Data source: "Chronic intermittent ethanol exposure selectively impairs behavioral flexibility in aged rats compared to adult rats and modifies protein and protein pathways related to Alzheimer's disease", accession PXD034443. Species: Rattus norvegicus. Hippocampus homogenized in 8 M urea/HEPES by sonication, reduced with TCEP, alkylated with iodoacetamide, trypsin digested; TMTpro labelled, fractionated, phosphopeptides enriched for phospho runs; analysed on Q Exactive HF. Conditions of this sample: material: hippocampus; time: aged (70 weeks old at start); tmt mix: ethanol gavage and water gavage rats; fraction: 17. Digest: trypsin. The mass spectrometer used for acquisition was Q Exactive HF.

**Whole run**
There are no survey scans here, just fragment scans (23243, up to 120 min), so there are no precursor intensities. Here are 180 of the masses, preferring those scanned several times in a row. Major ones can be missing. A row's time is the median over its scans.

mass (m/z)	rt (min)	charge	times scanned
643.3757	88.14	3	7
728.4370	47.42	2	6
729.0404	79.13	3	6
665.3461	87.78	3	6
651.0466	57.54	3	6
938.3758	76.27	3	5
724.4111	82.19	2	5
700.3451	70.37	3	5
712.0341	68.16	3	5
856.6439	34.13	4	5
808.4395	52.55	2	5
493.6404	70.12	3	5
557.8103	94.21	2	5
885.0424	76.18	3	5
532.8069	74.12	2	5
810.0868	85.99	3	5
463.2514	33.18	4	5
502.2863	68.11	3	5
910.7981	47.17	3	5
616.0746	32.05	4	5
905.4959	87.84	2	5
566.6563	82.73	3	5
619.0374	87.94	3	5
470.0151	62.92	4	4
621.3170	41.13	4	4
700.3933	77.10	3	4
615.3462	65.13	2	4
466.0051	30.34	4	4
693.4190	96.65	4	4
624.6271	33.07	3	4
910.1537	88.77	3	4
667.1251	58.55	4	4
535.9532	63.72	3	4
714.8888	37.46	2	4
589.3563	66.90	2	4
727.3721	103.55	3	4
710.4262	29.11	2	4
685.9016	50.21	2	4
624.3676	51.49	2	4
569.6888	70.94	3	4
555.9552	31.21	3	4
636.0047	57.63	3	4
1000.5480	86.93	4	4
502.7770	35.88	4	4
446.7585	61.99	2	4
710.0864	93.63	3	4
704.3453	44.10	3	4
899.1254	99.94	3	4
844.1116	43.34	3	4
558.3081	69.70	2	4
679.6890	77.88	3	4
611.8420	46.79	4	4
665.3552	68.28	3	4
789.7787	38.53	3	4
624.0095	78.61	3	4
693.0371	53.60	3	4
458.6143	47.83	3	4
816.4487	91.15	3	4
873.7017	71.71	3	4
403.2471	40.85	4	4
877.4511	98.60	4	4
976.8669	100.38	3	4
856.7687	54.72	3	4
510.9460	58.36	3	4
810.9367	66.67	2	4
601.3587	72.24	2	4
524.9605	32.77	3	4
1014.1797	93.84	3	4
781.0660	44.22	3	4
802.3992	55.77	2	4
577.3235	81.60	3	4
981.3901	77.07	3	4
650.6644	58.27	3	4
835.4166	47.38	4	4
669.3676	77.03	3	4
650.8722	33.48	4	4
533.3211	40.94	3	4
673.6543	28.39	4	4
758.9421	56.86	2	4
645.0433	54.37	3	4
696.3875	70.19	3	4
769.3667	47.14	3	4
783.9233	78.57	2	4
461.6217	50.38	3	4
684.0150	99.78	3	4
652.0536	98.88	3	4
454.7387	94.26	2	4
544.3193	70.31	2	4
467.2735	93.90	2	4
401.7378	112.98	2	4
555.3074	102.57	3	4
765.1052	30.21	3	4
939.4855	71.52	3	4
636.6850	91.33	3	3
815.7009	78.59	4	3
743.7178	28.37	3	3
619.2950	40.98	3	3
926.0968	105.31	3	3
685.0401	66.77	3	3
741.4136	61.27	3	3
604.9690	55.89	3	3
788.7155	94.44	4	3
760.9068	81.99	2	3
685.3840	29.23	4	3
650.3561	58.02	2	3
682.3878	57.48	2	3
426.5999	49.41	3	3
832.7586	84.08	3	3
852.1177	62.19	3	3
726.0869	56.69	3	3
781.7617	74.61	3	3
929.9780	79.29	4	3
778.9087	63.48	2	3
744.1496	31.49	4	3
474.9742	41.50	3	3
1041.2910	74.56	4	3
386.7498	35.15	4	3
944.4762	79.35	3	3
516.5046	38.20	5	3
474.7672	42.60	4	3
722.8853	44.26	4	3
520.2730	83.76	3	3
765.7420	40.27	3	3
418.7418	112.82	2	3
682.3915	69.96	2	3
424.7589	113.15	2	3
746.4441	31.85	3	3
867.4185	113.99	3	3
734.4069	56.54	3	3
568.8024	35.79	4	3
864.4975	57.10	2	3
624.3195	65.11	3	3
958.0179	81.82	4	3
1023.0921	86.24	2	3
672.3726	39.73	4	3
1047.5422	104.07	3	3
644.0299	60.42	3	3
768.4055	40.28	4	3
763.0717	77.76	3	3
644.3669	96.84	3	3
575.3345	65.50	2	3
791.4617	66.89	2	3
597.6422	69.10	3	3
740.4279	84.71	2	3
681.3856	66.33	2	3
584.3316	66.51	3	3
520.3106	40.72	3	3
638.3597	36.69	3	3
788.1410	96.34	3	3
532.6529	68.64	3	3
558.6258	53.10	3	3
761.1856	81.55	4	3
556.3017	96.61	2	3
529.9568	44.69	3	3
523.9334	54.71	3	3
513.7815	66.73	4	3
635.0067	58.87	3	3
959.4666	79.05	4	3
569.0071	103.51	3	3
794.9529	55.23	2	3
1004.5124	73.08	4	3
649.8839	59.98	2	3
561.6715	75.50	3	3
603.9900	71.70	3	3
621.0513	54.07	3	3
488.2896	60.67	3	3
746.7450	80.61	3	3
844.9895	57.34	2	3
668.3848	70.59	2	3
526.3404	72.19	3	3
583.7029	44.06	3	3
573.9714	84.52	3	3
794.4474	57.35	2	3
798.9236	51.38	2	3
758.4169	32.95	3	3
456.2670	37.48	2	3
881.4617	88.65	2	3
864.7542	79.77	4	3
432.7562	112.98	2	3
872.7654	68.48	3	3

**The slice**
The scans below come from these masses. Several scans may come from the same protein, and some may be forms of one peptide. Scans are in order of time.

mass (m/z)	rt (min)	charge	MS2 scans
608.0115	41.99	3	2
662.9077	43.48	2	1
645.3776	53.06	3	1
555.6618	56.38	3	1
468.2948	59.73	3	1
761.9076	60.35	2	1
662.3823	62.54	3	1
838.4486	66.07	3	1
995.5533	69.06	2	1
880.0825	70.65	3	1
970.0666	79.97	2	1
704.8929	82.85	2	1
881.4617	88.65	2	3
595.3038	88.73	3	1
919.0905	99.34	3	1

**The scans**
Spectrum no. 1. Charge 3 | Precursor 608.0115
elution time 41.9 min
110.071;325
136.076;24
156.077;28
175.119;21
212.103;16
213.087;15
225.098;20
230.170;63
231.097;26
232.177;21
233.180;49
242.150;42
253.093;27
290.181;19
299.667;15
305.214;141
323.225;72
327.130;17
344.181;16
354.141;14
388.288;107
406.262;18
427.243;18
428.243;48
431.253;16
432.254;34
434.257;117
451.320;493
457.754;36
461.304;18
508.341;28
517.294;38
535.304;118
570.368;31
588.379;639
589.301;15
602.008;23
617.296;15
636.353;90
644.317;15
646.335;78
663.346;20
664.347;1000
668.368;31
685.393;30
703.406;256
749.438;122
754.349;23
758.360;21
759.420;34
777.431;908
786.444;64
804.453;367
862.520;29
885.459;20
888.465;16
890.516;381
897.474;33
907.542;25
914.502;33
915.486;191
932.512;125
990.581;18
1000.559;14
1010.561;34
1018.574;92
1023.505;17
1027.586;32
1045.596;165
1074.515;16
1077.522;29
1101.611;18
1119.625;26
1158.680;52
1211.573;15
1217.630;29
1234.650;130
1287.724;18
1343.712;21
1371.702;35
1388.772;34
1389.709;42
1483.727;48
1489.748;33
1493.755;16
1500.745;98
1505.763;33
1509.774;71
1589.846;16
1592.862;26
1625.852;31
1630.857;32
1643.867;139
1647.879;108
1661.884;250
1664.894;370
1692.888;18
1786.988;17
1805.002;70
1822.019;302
Annotation:
* 451.320 = y1+
* 588.379 = y2+
* 703.406 = y3+
* 804.453 = y4+
* 932.512 = y5+
* 1045.596 = y6+
* 1158.680 = y7+
* 1287.724 = y8+
* 1388.772 = y9+
* 434.257 = b1+
* 535.304 = b2+
* 664.347 = b3+
* 777.431 = b4+
* 890.516 = b5+
* 1018.574 = b6+
* 1119.625 = b7+
* 1234.650 = b8+
* 1371.702 = b9+
* 570.368 = y2-H2O+
* 685.393 = y3-H2O+
* 786.444 = y4-H2O+
* 914.502 = y5-H2O+
* 915.486 = y5-NH3+
* 457.754 = y5-H2O++
* 1027.586 = y6-H2O+
* 517.294 = b2-H2O+
* 646.335 = b3-H2O+
* 759.420 = b4-H2O+
* 1000.559 = b6-H2O+
* 1101.611 = b7-H2O+
* 1217.630 = b8-NH3+
* 406.262 = a1+
* 636.353 = a3+
* 749.438 = a4+
* 862.520 = a5+
* 990.581 = a6+
* 1343.712 = a9+
* 602.008 = parent-H2O+++
* 1822.019 = parent+
* 213.087 = TE-H2O internal
* 225.098 = DH-CO internal
* 231.097 = TE internal
* 242.150 = LQ internal
* 253.093 = DH internal
* 344.181 = TEI internal
* 354.141 = TDH internal
* 110.071 = H immonium
* 305.214 = tag ion
Ranking: {"(tmtpro)-ETEILQTDHK(tmtpro)": "99%"}
Source protein: Coiled coil domain containing 88A (Ccdc88a, A0ABK0LW68)

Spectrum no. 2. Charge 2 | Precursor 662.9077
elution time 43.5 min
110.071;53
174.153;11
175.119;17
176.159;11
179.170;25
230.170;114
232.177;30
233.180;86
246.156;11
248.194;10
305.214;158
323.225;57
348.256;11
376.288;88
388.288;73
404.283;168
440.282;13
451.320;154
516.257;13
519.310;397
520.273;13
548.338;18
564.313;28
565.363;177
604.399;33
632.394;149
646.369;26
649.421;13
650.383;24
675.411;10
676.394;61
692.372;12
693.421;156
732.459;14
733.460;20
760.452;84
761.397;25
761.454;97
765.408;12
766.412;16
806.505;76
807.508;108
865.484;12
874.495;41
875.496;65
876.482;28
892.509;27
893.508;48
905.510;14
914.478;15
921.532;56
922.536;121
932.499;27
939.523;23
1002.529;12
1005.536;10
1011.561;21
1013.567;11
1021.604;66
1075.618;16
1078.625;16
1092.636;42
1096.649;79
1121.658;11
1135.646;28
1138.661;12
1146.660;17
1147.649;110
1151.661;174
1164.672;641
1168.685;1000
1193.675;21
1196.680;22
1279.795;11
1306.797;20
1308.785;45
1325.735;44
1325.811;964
Annotation:
* 451.320 = y1+
* 565.363 = y2+
* 693.421 = y4+
* 806.505 = y5+
* 921.532 = y6+
* 404.283 = b1+
* 519.310 = b2+
* 632.394 = b3+
* 760.452 = b5+
* 874.495 = b6+
* 548.338 = y2-NH3+
* 675.411 = y4-H2O+
* 676.394 = y4-NH3+
* 376.288 = a1+
* 604.399 = a3+
* 732.459 = a5+
* 305.214 = tag ion
Ranking: {"(tmtpro)-VDIAGNK(tmtpro)": "95%"}
Source protein: Dystonin (Dst, A0A8I5ZQD4)

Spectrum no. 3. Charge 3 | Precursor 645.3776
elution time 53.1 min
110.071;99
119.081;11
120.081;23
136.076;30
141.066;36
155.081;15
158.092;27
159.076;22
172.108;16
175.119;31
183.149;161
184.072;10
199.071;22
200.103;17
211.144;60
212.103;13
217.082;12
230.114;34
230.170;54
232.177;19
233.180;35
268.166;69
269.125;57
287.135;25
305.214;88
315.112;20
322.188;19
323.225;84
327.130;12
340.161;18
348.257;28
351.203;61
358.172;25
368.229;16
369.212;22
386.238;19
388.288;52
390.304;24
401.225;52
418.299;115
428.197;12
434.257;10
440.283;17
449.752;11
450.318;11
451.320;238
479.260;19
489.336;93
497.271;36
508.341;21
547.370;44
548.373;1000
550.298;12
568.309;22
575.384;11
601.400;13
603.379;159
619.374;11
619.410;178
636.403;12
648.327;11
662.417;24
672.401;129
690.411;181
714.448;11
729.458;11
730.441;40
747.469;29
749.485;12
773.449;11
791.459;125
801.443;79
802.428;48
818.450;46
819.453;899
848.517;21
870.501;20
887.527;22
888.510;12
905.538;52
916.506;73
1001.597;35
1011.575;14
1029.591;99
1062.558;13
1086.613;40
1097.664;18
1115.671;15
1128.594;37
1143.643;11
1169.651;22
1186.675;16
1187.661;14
Annotation:
* 451.320 = y1+
* 548.373 = y2+
* 619.410 = y3+
* 747.469 = y4+
* 848.517 = y5+
* 905.538 = y6+
* 1115.671 = y8+
* 418.299 = b1+
* 489.336 = b2+
* 603.379 = b3+
* 690.411 = b4+
* 819.453 = b5+
* 916.506 = b6+
* 1029.591 = b7+
* 1086.613 = b8+
* 1187.661 = b9+
* 601.400 = y3-H2O+
* 729.458 = y4-H2O+
* 730.441 = y4-NH3+
* 887.527 = y6-H2O+
* 888.510 = y6-NH3+
* 1001.597 = y7-NH3+
* 1097.664 = y8-H2O+
* 672.401 = b4-H2O+
* 801.443 = b5-H2O+
* 802.428 = b5-NH3+
* 1011.575 = b7-H2O+
* 1169.651 = b9-H2O+
* 390.304 = a1+
* 575.384 = a3+
* 662.417 = a4+
* 791.459 = a5+
* 141.066 = GT-H2O internal
* 159.076 = GT internal
* 172.108 = QA-CO internal
* 183.149 = PI-CO internal
* 199.071 = SE-H2O internal
* 200.103 = QA internal
* 211.144 = PI internal
* 212.103 = TQ-H2O internal
* 217.082 = SE internal
* 230.114 = TQ internal
* 268.166 = PIG internal
* 269.125 = GTQ-H2O internal
* 287.135 = GTQ internal
* 358.172 = GTQA internal
* 369.212 = PIGT internal
* 497.271 = PIGTQ internal
* 568.309 = PIGTQA internal
* 305.214 = tag ion
Ranking: {"(tmtpro)-LANSEPIGTQAPK(tmtpro)": "99%"}
Source protein: Dystonin (Dst, A0A8I5ZQD4)

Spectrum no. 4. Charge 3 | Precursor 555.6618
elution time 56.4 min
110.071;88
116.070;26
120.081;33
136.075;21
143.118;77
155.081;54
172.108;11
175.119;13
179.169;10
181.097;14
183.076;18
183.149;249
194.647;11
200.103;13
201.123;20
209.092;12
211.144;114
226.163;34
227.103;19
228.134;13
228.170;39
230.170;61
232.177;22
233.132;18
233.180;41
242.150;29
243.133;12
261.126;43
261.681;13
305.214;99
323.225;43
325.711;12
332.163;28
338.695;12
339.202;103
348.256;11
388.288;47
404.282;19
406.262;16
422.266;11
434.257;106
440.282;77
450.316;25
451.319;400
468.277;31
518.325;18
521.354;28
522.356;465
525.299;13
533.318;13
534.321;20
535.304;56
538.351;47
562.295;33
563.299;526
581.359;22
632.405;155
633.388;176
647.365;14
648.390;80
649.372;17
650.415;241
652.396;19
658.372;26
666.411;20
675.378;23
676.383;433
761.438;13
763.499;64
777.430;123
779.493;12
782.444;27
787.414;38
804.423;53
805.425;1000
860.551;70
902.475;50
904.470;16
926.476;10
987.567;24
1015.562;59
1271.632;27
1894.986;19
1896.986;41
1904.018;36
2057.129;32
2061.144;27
Annotation:
* 451.319 = y1+
* 226.163 = y1++
* 522.356 = y2+
* 261.681 = y2++
* 650.415 = y3+
* 325.711 = y3++
* 763.499 = y4+
* 860.551 = y5+
* 434.257 = b1+
* 563.299 = b2+
* 676.383 = b3+
* 805.425 = b4+
* 902.475 = b5+
* 1015.562 = b6+
* 632.405 = y3-H2O+
* 633.388 = y3-NH3+
* 422.266 = y5-NH3++
* 658.372 = b3-H2O+
* 787.414 = b4-H2O+
* 406.262 = a1+
* 535.304 = a2+
* 648.390 = a3+
* 777.430 = a4+
* 987.567 = a6+
* 172.108 = QA-CO internal
* 183.149 = PL-CO internal
* 200.103 = QA internal
* 209.092 = EP-H2O internal
* 211.144 = PL internal
* 227.103 = EP internal
* 242.150 = LQ internal
* 243.133 = EI internal
* 339.202 = PLQ internal
* 305.214 = tag ion
Ranking: {"(tmtpro)-EEIEPLQAK(tmtpro)": "99%"}
Source protein: Dystonin (Dst, A0A8I5ZQD4)

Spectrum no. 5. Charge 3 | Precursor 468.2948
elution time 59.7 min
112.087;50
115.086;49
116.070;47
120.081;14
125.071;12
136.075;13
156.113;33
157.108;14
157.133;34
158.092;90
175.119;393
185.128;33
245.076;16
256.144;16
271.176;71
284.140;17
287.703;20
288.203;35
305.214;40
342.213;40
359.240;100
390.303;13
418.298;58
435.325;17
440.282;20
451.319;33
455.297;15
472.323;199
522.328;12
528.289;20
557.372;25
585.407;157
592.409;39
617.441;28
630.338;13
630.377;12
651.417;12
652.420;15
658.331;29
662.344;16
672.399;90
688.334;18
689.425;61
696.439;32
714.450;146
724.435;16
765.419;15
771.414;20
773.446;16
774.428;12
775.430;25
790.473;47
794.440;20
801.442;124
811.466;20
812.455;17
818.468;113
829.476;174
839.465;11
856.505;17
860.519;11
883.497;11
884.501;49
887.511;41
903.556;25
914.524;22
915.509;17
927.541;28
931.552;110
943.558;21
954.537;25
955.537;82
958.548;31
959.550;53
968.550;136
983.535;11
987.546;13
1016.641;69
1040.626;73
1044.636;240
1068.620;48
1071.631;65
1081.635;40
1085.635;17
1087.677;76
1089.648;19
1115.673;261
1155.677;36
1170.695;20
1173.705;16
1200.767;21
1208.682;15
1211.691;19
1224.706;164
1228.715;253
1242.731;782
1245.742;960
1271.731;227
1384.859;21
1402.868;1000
Annotation:
* 175.119 = y1+
* 288.203 = y2+
* 359.240 = y3+
* 472.323 = y4+
* 585.407 = y5+
* 714.450 = y6+
* 829.476 = y7+
* 418.298 = b1+
* 287.703 = b2++
* 689.425 = b3+
* 818.468 = b4+
* 931.552 = b5+
* 1044.636 = b6+
* 1115.673 = b7+
* 157.108 = y1-H2O+
* 158.092 = y1-NH3+
* 271.176 = y2-NH3+
* 342.213 = y3-NH3+
* 455.297 = y4-NH3+
* 696.439 = y6-H2O+
* 811.466 = y7-H2O+
* 812.455 = y7-NH3+
* 968.550 = y8-NH3+
* 557.372 = b2-NH3+
* 672.399 = b3-NH3+
* 801.442 = b4-NH3+
* 914.524 = b5-NH3+
* 390.303 = a1+
* 790.473 = a4+
* 903.556 = a5+
* 1016.641 = a6+
* 1087.677 = a7+
* 1402.868 = parent+
* 112.087 = R-NH3 immonium
* 305.214 = tag ion
Ranking: {"(tmtpro)-LRDEILALR": "99%"}
Source protein: Dystonin (Dst, A0A8I5ZQD4)

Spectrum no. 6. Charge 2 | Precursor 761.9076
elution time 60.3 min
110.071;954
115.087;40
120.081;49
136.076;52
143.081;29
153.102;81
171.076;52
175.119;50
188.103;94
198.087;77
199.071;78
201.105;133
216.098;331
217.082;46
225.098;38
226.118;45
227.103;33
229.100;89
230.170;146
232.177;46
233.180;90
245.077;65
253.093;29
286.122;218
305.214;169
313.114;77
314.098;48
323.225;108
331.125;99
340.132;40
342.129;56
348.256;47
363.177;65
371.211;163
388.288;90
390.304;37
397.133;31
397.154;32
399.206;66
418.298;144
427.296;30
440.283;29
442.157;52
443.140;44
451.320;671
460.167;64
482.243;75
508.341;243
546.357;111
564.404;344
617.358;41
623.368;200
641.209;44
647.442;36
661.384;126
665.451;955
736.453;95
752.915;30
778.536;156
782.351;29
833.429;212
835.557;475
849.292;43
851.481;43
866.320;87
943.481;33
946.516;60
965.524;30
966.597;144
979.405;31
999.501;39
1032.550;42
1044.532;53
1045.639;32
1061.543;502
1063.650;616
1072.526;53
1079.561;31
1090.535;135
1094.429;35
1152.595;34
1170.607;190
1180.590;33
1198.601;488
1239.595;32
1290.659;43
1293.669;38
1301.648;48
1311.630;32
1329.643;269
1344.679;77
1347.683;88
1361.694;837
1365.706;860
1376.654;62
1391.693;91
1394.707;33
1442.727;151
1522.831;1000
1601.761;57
Annotation:
* 451.320 = y1+
* 564.404 = y2+
* 665.451 = y3+
* 778.536 = y4+
* 835.557 = y5+
* 966.597 = y6+
* 1063.650 = y7+
* 216.098 = b2+
* 331.125 = b3+
* 460.167 = b4+
* 647.442 = y3-H2O+
* 1045.639 = y7-H2O+
* 198.087 = b2-H2O+
* 199.071 = b2-NH3+
* 313.114 = b3-H2O+
* 314.098 = b3-NH3+
* 442.157 = b4-H2O+
* 443.140 = b4-NH3+
* 188.103 = a2+
* 286.122 = PMG internal
* 342.129 = DEP internal
* 399.206 = PMGI internal
* 305.214 = tag ion
Ranking: {"NTDEPMGITLK(tmtpro)": "99%"}
Source protein: Peripheral plasma membrane protein CASK (Cask, Q62915)

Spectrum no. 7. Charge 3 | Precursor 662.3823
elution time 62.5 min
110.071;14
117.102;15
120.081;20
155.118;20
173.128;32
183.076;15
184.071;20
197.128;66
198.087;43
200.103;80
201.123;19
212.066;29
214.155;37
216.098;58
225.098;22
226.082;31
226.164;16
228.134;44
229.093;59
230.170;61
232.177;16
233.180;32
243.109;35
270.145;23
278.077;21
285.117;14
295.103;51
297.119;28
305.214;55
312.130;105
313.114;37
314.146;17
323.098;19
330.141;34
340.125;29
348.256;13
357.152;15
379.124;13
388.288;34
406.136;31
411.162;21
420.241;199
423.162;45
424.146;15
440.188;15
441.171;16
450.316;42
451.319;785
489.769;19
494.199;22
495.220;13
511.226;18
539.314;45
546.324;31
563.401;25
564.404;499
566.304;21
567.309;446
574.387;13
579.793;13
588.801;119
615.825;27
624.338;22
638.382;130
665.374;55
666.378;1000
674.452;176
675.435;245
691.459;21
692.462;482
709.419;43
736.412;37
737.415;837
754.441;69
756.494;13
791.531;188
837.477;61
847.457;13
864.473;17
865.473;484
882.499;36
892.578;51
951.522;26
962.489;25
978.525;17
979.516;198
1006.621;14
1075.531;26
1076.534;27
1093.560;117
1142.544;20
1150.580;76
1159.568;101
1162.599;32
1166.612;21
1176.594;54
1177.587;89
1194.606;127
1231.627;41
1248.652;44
Annotation:
* 451.319 = y1+
* 226.164 = y1++
* 564.404 = y2+
* 692.462 = y3+
* 791.531 = y4+
* 892.578 = y5+
* 1006.621 = y6+
* 420.241 = b1+
* 567.309 = b2+
* 666.378 = b3+
* 737.415 = b4+
* 865.473 = b5+
* 979.516 = b6+
* 1093.560 = b7+
* 1194.606 = b8+
* 674.452 = y3-H2O+
* 675.435 = y3-NH3+
* 847.457 = b5-H2O+
* 962.489 = b6-NH3+
* 1076.534 = b7-NH3+
* 1176.594 = b8-H2O+
* 1177.587 = b8-NH3+
* 539.314 = a2+
* 638.382 = a3+
* 709.419 = a4+
* 837.477 = a5+
* 951.522 = a6+
* 1166.612 = a8+
* 173.128 = TV-CO internal
* 198.087 = NT-H2O internal
* 200.103 = AQ internal
* 201.123 = TV internal
* 216.098 = NT internal
* 228.134 = VQ internal
* 229.093 = NN internal
* 243.109 = QN internal
* 312.130 = NNT-H2O internal
* 314.146 = AQN internal
* 330.141 = NNT internal
* 357.152 = QNN internal
* 120.081 = F immonium
* 305.214 = tag ion
Ranking: {"(tmtpro)-DFVAQNNTVQIK(tmtpro)": "99%"}
Source protein: Protein VAC14 homolog (Vac14, Q80W92)

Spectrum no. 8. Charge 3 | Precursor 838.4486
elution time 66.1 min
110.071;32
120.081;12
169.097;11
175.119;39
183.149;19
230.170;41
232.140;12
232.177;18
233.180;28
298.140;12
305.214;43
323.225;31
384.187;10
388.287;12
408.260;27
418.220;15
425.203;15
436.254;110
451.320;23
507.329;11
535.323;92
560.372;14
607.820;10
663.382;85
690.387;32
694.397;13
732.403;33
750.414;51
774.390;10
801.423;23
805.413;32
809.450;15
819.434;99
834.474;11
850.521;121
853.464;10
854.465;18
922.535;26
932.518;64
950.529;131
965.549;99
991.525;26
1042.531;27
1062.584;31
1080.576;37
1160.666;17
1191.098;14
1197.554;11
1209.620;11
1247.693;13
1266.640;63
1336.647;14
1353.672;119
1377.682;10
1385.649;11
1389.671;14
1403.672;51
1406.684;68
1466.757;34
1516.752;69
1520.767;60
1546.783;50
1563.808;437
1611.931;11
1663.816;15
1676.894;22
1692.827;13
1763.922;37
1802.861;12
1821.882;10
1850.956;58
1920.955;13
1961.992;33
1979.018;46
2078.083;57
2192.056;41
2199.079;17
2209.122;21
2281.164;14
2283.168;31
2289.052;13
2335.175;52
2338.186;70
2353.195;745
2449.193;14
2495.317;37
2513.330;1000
Annotation:
* 175.119 = y1+
* 232.140 = y2+
* 418.220 = y3+
* 850.521 = y4+
* 965.549 = y5+
* 1080.576 = y6+
* 1209.620 = y7+
* 1266.640 = y8+
* 1353.672 = y9+
* 1466.757 = y10+
* 1563.808 = y11+
* 1676.894 = y12+
* 1763.922 = y13+
* 1850.956 = y14+
* 1979.018 = y15+
* 2078.083 = y16+
* 436.254 = b1+
* 535.323 = b2+
* 663.382 = b3+
* 750.414 = b4+
* 950.529 = b6+
* 1160.666 = b8+
* 1247.693 = b9+
* 1663.816 = b13+
* 1336.647 = y9-NH3+
* 1546.783 = y11-NH3+
* 1961.992 = y15-NH3+
* 732.403 = b4-H2O+
* 819.434 = b5-H2O+
* 932.518 = b6-H2O+
* 408.260 = a1+
* 507.329 = a2+
* 922.535 = a6+
* 2513.330 = parent+
* 305.214 = tag ion
Ranking: {"(tmtpro)-MVQSSLPISGEDDK(tmtpro)WGR": "99%"}
Source protein: Coiled coil domain containing 88A (Ccdc88a, A0ABK0LW68)

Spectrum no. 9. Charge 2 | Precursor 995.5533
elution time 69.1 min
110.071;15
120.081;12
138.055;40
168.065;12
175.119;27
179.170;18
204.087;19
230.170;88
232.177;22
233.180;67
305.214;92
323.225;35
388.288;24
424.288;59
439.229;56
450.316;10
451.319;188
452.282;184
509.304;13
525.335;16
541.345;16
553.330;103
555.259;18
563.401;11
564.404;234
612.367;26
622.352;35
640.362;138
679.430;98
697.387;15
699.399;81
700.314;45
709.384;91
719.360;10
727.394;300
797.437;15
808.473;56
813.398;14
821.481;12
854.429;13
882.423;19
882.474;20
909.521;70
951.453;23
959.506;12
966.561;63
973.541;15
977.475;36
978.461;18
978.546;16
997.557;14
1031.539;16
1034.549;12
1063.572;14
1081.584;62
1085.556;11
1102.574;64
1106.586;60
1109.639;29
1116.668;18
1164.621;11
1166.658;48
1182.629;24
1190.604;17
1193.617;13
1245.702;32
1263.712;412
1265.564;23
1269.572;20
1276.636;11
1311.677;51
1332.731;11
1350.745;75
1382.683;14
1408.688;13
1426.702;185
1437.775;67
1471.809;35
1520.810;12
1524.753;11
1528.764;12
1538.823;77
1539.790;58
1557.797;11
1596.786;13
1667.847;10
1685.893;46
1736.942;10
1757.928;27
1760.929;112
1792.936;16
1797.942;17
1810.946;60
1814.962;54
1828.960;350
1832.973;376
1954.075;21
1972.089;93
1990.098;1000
Annotation:
* 451.319 = y1+
* 564.404 = y2+
* 679.430 = y3+
* 808.473 = y4+
* 909.521 = y5+
* 1109.639 = y7+
* 1166.658 = y8+
* 1263.712 = y9+
* 1350.745 = y10+
* 1437.775 = y11+
* 1538.823 = y12+
* 452.282 = b1+
* 553.330 = b2+
* 640.362 = b3+
* 727.394 = b4+
* 1081.584 = b8+
* 1182.629 = b9+
* 1311.677 = b10+
* 1426.702 = b11+
* 1539.790 = b12+
* 978.546 = y6-H2O+
* 1245.702 = y9-H2O+
* 1332.731 = y10-H2O+
* 1520.810 = y12-H2O+
* 622.352 = b3-H2O+
* 709.384 = b4-H2O+
* 1063.572 = b8-H2O+
* 1164.621 = b9-H2O+
* 1408.688 = b11-H2O+
* 424.288 = a1+
* 525.335 = a2+
* 612.367 = a3+
* 699.399 = a4+
* 1990.098 = parent+
* 120.081 = F immonium
* 305.214 = tag ion
Ranking: {"(tmtpro)-FTSSPGLSTEDLK(tmtpro)": "99%"}
Source protein: Peripheral plasma membrane protein CASK (Cask, Q62915)

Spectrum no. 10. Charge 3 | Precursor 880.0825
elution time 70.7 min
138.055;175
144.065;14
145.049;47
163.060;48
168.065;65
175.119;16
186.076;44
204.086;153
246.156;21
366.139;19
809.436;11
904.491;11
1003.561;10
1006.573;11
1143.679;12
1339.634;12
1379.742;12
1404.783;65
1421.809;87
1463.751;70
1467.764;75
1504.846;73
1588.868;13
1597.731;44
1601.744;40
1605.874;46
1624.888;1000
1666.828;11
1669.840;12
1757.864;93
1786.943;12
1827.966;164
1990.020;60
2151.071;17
Annotation:
* 175.119 = y1+
* 246.156 = y2+
* 904.491 = y8+
* 1003.561 = y9+
* 138.055 = HexNAc fragment oxonium
* 144.065 = HexNAc fragment oxonium
* 168.065 = HexNAc-2H2O oxonium
* 186.076 = HexNAc-H2O oxonium
* 204.086 = HexNAc oxonium
* 366.139 = HexHexNAc oxonium
* 1421.809 = Y0+
* 1624.888 = Y1+
* 1827.966 = Y2+
* 1990.020 = Y3+
Ranking: {"(tmtpro)-N(HexNAc2Hex5)VTALLMEAR": "90%"}
Source protein: Glutamate receptor ionotropic, NMDA 1 (Grin1, P35439)

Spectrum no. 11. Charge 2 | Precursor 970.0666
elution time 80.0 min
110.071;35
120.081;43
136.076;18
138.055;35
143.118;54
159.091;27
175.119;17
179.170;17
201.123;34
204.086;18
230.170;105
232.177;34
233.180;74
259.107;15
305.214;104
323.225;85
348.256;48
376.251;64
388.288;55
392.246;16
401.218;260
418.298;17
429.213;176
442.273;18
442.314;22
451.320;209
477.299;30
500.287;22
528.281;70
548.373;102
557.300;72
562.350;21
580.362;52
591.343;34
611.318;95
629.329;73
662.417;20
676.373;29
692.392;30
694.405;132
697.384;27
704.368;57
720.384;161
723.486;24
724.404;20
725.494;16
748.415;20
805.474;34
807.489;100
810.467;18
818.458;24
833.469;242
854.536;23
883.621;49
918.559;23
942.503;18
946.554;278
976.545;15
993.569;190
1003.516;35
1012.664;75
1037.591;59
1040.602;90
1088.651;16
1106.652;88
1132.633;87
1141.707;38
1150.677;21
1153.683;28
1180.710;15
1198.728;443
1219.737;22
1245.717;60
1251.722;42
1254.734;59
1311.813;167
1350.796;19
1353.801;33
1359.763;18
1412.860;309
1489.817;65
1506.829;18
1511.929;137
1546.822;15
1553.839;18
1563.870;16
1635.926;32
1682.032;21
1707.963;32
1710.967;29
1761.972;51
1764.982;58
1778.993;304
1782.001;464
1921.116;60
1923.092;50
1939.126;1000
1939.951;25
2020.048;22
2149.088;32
Annotation:
* 451.320 = y1+
* 580.362 = y2+
* 694.405 = y3+
* 807.489 = y4+
* 993.569 = y5+
* 1106.652 = y6+
* 1219.737 = y7+
* 1563.870 = y10+
* 376.251 = b1+
* 477.299 = b2+
* 591.343 = b3+
* 720.384 = b4+
* 833.469 = b5+
* 946.554 = b6+
* 1132.633 = b7+
* 1245.717 = b8+
* 1359.763 = b9+
* 562.350 = y2-H2O+
* 976.545 = y5-NH3+
* 1088.651 = y6-H2O+
* 348.256 = a1+
* 692.392 = a4+
* 805.474 = a5+
* 918.559 = a6+
* 1939.126 = parent+
* 159.091 = W immonium
* 305.214 = tag ion
Ranking: {"(tmtpro)-ATNELIWLNEK(tmtpro)": "90%"}
Source protein: Dystonin (Dst, A0A8I5ZQD4)

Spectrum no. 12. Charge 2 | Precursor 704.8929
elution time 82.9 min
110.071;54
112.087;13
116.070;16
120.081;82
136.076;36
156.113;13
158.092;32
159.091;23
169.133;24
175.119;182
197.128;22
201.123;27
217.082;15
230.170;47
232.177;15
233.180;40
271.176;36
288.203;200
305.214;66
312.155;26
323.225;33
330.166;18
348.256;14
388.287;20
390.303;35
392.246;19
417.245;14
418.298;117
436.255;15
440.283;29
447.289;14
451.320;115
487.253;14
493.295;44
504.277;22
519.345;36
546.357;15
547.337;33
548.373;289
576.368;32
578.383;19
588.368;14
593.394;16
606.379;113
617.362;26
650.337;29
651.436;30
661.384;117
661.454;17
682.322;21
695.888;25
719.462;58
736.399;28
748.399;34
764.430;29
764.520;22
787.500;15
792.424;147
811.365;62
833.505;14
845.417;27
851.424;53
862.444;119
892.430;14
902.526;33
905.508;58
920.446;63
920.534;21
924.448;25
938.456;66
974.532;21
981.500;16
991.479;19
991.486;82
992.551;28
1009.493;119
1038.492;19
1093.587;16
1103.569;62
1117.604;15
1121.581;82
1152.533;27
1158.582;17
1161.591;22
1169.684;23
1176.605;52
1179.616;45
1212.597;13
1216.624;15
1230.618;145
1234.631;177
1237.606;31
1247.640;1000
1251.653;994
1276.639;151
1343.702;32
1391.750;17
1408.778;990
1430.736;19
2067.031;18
Annotation:
* 175.119 = y1+
* 288.203 = y2+
* 417.245 = y3+
* 504.277 = y4+
* 617.362 = y5+
* 748.399 = y6+
* 862.444 = y7+
* 991.486 = y8+
* 418.298 = b1+
* 547.337 = b2+
* 661.384 = b3+
* 792.424 = b4+
* 905.508 = b5+
* 1121.581 = b7+
* 158.092 = y1-NH3+
* 271.176 = y2-NH3+
* 487.253 = y4-NH3+
* 845.417 = y7-NH3+
* 974.532 = b6-H2O+
* 1103.569 = b7-H2O+
* 390.303 = a1+
* 519.345 = a2+
* 764.430 = a4+
* 1093.587 = a7+
* 695.888 = parent-H2O++
* 1408.778 = parent+
* 312.155 = LSE-H2O internal
* 330.166 = LSE internal
* 112.087 = R-NH3 immonium
* 305.214 = tag ion
Ranking: {"(tmtpro)-LENMLSELR": "99%"}
Source protein: Dystonin (Dst, A0A8I5ZQD4)

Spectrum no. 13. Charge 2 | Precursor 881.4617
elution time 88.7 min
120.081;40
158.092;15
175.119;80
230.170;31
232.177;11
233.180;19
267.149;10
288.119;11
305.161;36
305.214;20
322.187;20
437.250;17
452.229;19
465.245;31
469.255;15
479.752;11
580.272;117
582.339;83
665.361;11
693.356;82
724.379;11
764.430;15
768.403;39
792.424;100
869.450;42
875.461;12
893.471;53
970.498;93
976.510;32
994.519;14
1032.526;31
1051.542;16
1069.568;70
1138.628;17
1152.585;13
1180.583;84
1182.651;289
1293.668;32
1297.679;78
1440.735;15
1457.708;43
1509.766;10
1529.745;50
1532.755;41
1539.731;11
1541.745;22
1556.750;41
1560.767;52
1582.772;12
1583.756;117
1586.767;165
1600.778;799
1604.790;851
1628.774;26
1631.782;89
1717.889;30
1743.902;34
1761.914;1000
Annotation:
* 175.119 = y1+
* 322.187 = y2+
* 469.255 = y3+
* 582.339 = y4+
* 768.403 = y6+
* 869.450 = y7+
* 970.498 = y8+
* 1069.568 = y9+
* 1182.651 = y10+
* 1297.679 = y11+
* 465.245 = b1+
* 580.272 = b2+
* 693.356 = b3+
* 792.424 = b4+
* 893.471 = b5+
* 994.519 = b6+
* 1051.542 = b7+
* 1180.583 = b8+
* 1293.668 = b9+
* 1440.735 = b10+
* 158.092 = y1-NH3+
* 305.161 = y2-NH3+
* 452.229 = y3-NH3+
* 875.461 = b5-H2O+
* 976.510 = b6-H2O+
* 437.250 = a1+
* 665.361 = a3+
* 764.430 = a4+
* 1152.585 = a8+
* 1761.914 = parent+
* 288.119 = TGE internal
* 120.081 = F immonium
* 305.214 = tag ion
Ranking: {"(tmtpro)-C(cam)DLVTTGELFFR": "99%"}
Source protein: Glutamate receptor ionotropic, NMDA 1 (Grin1, P35439)

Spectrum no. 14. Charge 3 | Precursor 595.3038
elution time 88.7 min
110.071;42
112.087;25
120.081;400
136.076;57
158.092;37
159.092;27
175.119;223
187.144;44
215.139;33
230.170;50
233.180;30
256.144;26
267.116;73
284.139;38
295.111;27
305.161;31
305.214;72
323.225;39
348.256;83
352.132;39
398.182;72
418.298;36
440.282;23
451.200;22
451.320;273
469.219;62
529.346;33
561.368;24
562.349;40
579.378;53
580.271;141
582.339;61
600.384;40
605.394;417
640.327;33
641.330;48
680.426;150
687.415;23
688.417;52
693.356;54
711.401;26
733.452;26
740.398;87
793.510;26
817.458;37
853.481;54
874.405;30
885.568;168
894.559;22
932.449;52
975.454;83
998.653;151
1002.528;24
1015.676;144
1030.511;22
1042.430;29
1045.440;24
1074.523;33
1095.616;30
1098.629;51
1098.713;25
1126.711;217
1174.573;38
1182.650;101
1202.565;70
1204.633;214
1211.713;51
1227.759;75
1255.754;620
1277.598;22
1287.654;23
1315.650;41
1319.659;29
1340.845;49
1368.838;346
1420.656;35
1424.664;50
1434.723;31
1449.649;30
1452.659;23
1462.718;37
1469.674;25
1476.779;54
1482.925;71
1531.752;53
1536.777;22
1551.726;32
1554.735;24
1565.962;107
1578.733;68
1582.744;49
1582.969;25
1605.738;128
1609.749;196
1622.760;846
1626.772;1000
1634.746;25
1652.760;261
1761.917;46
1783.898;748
Annotation: no assignments
Ranking: unidentified

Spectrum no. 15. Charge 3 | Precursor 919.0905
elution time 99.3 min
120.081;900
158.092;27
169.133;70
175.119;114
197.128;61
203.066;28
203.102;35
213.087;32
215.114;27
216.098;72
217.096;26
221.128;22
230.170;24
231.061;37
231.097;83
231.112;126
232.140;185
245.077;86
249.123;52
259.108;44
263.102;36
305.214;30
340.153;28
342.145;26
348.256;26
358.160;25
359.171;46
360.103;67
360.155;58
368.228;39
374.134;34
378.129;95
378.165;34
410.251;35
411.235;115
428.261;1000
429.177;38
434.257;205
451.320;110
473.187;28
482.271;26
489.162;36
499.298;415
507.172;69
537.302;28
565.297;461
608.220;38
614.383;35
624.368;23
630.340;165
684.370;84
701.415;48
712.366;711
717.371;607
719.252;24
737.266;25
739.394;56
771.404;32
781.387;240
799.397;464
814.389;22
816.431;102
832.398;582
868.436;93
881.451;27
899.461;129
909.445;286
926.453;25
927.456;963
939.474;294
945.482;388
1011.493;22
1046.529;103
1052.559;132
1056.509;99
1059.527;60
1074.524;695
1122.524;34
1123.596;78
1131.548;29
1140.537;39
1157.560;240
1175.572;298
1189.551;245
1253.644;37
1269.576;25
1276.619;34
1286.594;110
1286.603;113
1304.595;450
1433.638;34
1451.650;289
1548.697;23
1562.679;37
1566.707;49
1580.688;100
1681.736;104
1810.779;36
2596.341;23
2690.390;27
Annotation:
* 175.119 = y1+
* 232.140 = y2+
* 428.261 = y4+
* 499.298 = y5+
* 630.340 = y6+
* 717.371 = y7+
* 832.398 = y8+
* 945.482 = y9+
* 1189.551 = y11+
* 1451.650 = y13+
* 1580.688 = y14+
* 434.257 = b1+
* 565.297 = b2+
* 712.366 = b3+
* 799.397 = b4+
* 927.456 = b5+
* 1074.524 = b6+
* 1175.572 = b7+
* 1566.707 = b10+
* 1681.736 = b11+
* 1810.779 = b12+
* 158.092 = y1-NH3+
* 215.114 = y2-NH3+
* 410.251 = y4-H2O+
* 411.235 = y4-NH3+
* 482.271 = y5-NH3+
* 814.389 = y8-H2O+
* 1433.638 = y13-H2O+
* 1562.679 = y14-H2O+
* 781.387 = b4-H2O+
* 909.445 = b5-H2O+
* 1056.509 = b6-H2O+
* 1157.560 = b7-H2O+
* 1286.603 = b8-H2O+
* 1548.697 = b10-H2O+
* 537.302 = a2+
* 684.370 = a3+
* 771.404 = a4+
* 899.461 = a5+
* 1046.529 = a6+
* 169.133 = PV-CO internal
* 197.128 = PV internal
* 203.066 = DS internal
* 203.102 = TE-CO internal
* 213.087 = TE-H2O internal
* 216.098 = SQ internal
* 221.128 = FT-CO internal
* 231.061 = DD internal
* 231.097 = TE internal
* 231.112 = FT-H2O internal
* 245.077 = DE internal
* 249.123 = FT internal
* 263.102 = FD internal
* 340.153 = DEL-H2O internal
* 358.160 = DEL internal
* 360.103 = DDE internal
* 360.155 = FTE-H2O internal
* 378.129 = FDD internal
* 378.165 = FTE internal
* 473.187 = DDEL internal
* 507.172 = EFDD internal
* 120.081 = F immonium
* 305.214 = tag ion
Ranking: {"(tmtpro)-EMFSQFTEFDDELDSMAPVGR": "99%"}
Source protein: Dystonin (Dst, A0A8I5ZQD4)

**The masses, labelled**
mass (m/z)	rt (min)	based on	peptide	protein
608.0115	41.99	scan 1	(tmtpro)-ETEILQTDHK(tmtpro)	Ccdc88a
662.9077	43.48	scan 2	(tmtpro)-VDIAGNK(tmtpro)	Dst
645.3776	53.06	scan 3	(tmtpro)-LANSEPIGTQAPK(tmtpro)	Dst
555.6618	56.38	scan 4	(tmtpro)-EEIEPLQAK(tmtpro)	Dst
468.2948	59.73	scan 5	(tmtpro)-LRDEILALR	Dst
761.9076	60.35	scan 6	NTDEPMGITLK(tmtpro)	Cask
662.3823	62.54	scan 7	(tmtpro)-DFVAQNNTVQIK(tmtpro)	Vac14
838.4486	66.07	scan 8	(tmtpro)-MVQSSLPISGEDDK(tmtpro)WGR	Ccdc88a
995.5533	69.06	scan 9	(tmtpro)-FTSSPGLSTEDLK(tmtpro)	Cask
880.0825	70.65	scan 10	(tmtpro)-N(HexNAc2Hex5)VTALLMEAR	Grin1
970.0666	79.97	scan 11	(tmtpro)-ATNELIWLNEK(tmtpro)	Dst
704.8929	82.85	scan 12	(tmtpro)-LENMLSELR	Dst
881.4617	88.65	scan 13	(tmtpro)-C(cam)DLVTTGELFFR	Grin1
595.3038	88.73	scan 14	unknown	-
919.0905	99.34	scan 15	(tmtpro)-EMFSQFTEFDDELDSMAPVGR	Dst

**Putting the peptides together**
- Scans 1 and 8: 2 peptides of Coiled coil domain containing 88A (Ccdc88a, A0ABK0LW68). These scans cover residues 1016-1032 and 1260-1269 of its 2016 residues.
- Scans 2, 3, 4, 5, 11, 12 and 15: 7 peptides of Dystonin (Dst, A0A8I5ZQD4). These scans cover residues 647-655, 886-896, 5275-5295, 5423-5431, 5617-5629, 6376-6382 and 6877-6885 of its 7701 residues.
- Scans 6 and 9: 2 peptides of Peripheral plasma membrane protein CASK (Cask, Q62915). These scans cover residues 48-60 and 496-506 of its 909 residues.
- Scans 10 and 13: 2 peptides of Glutamate receptor ionotropic, NMDA 1 (Grin1, P35439). These scans cover residues 203-212 and 744-755 of its 938 residues.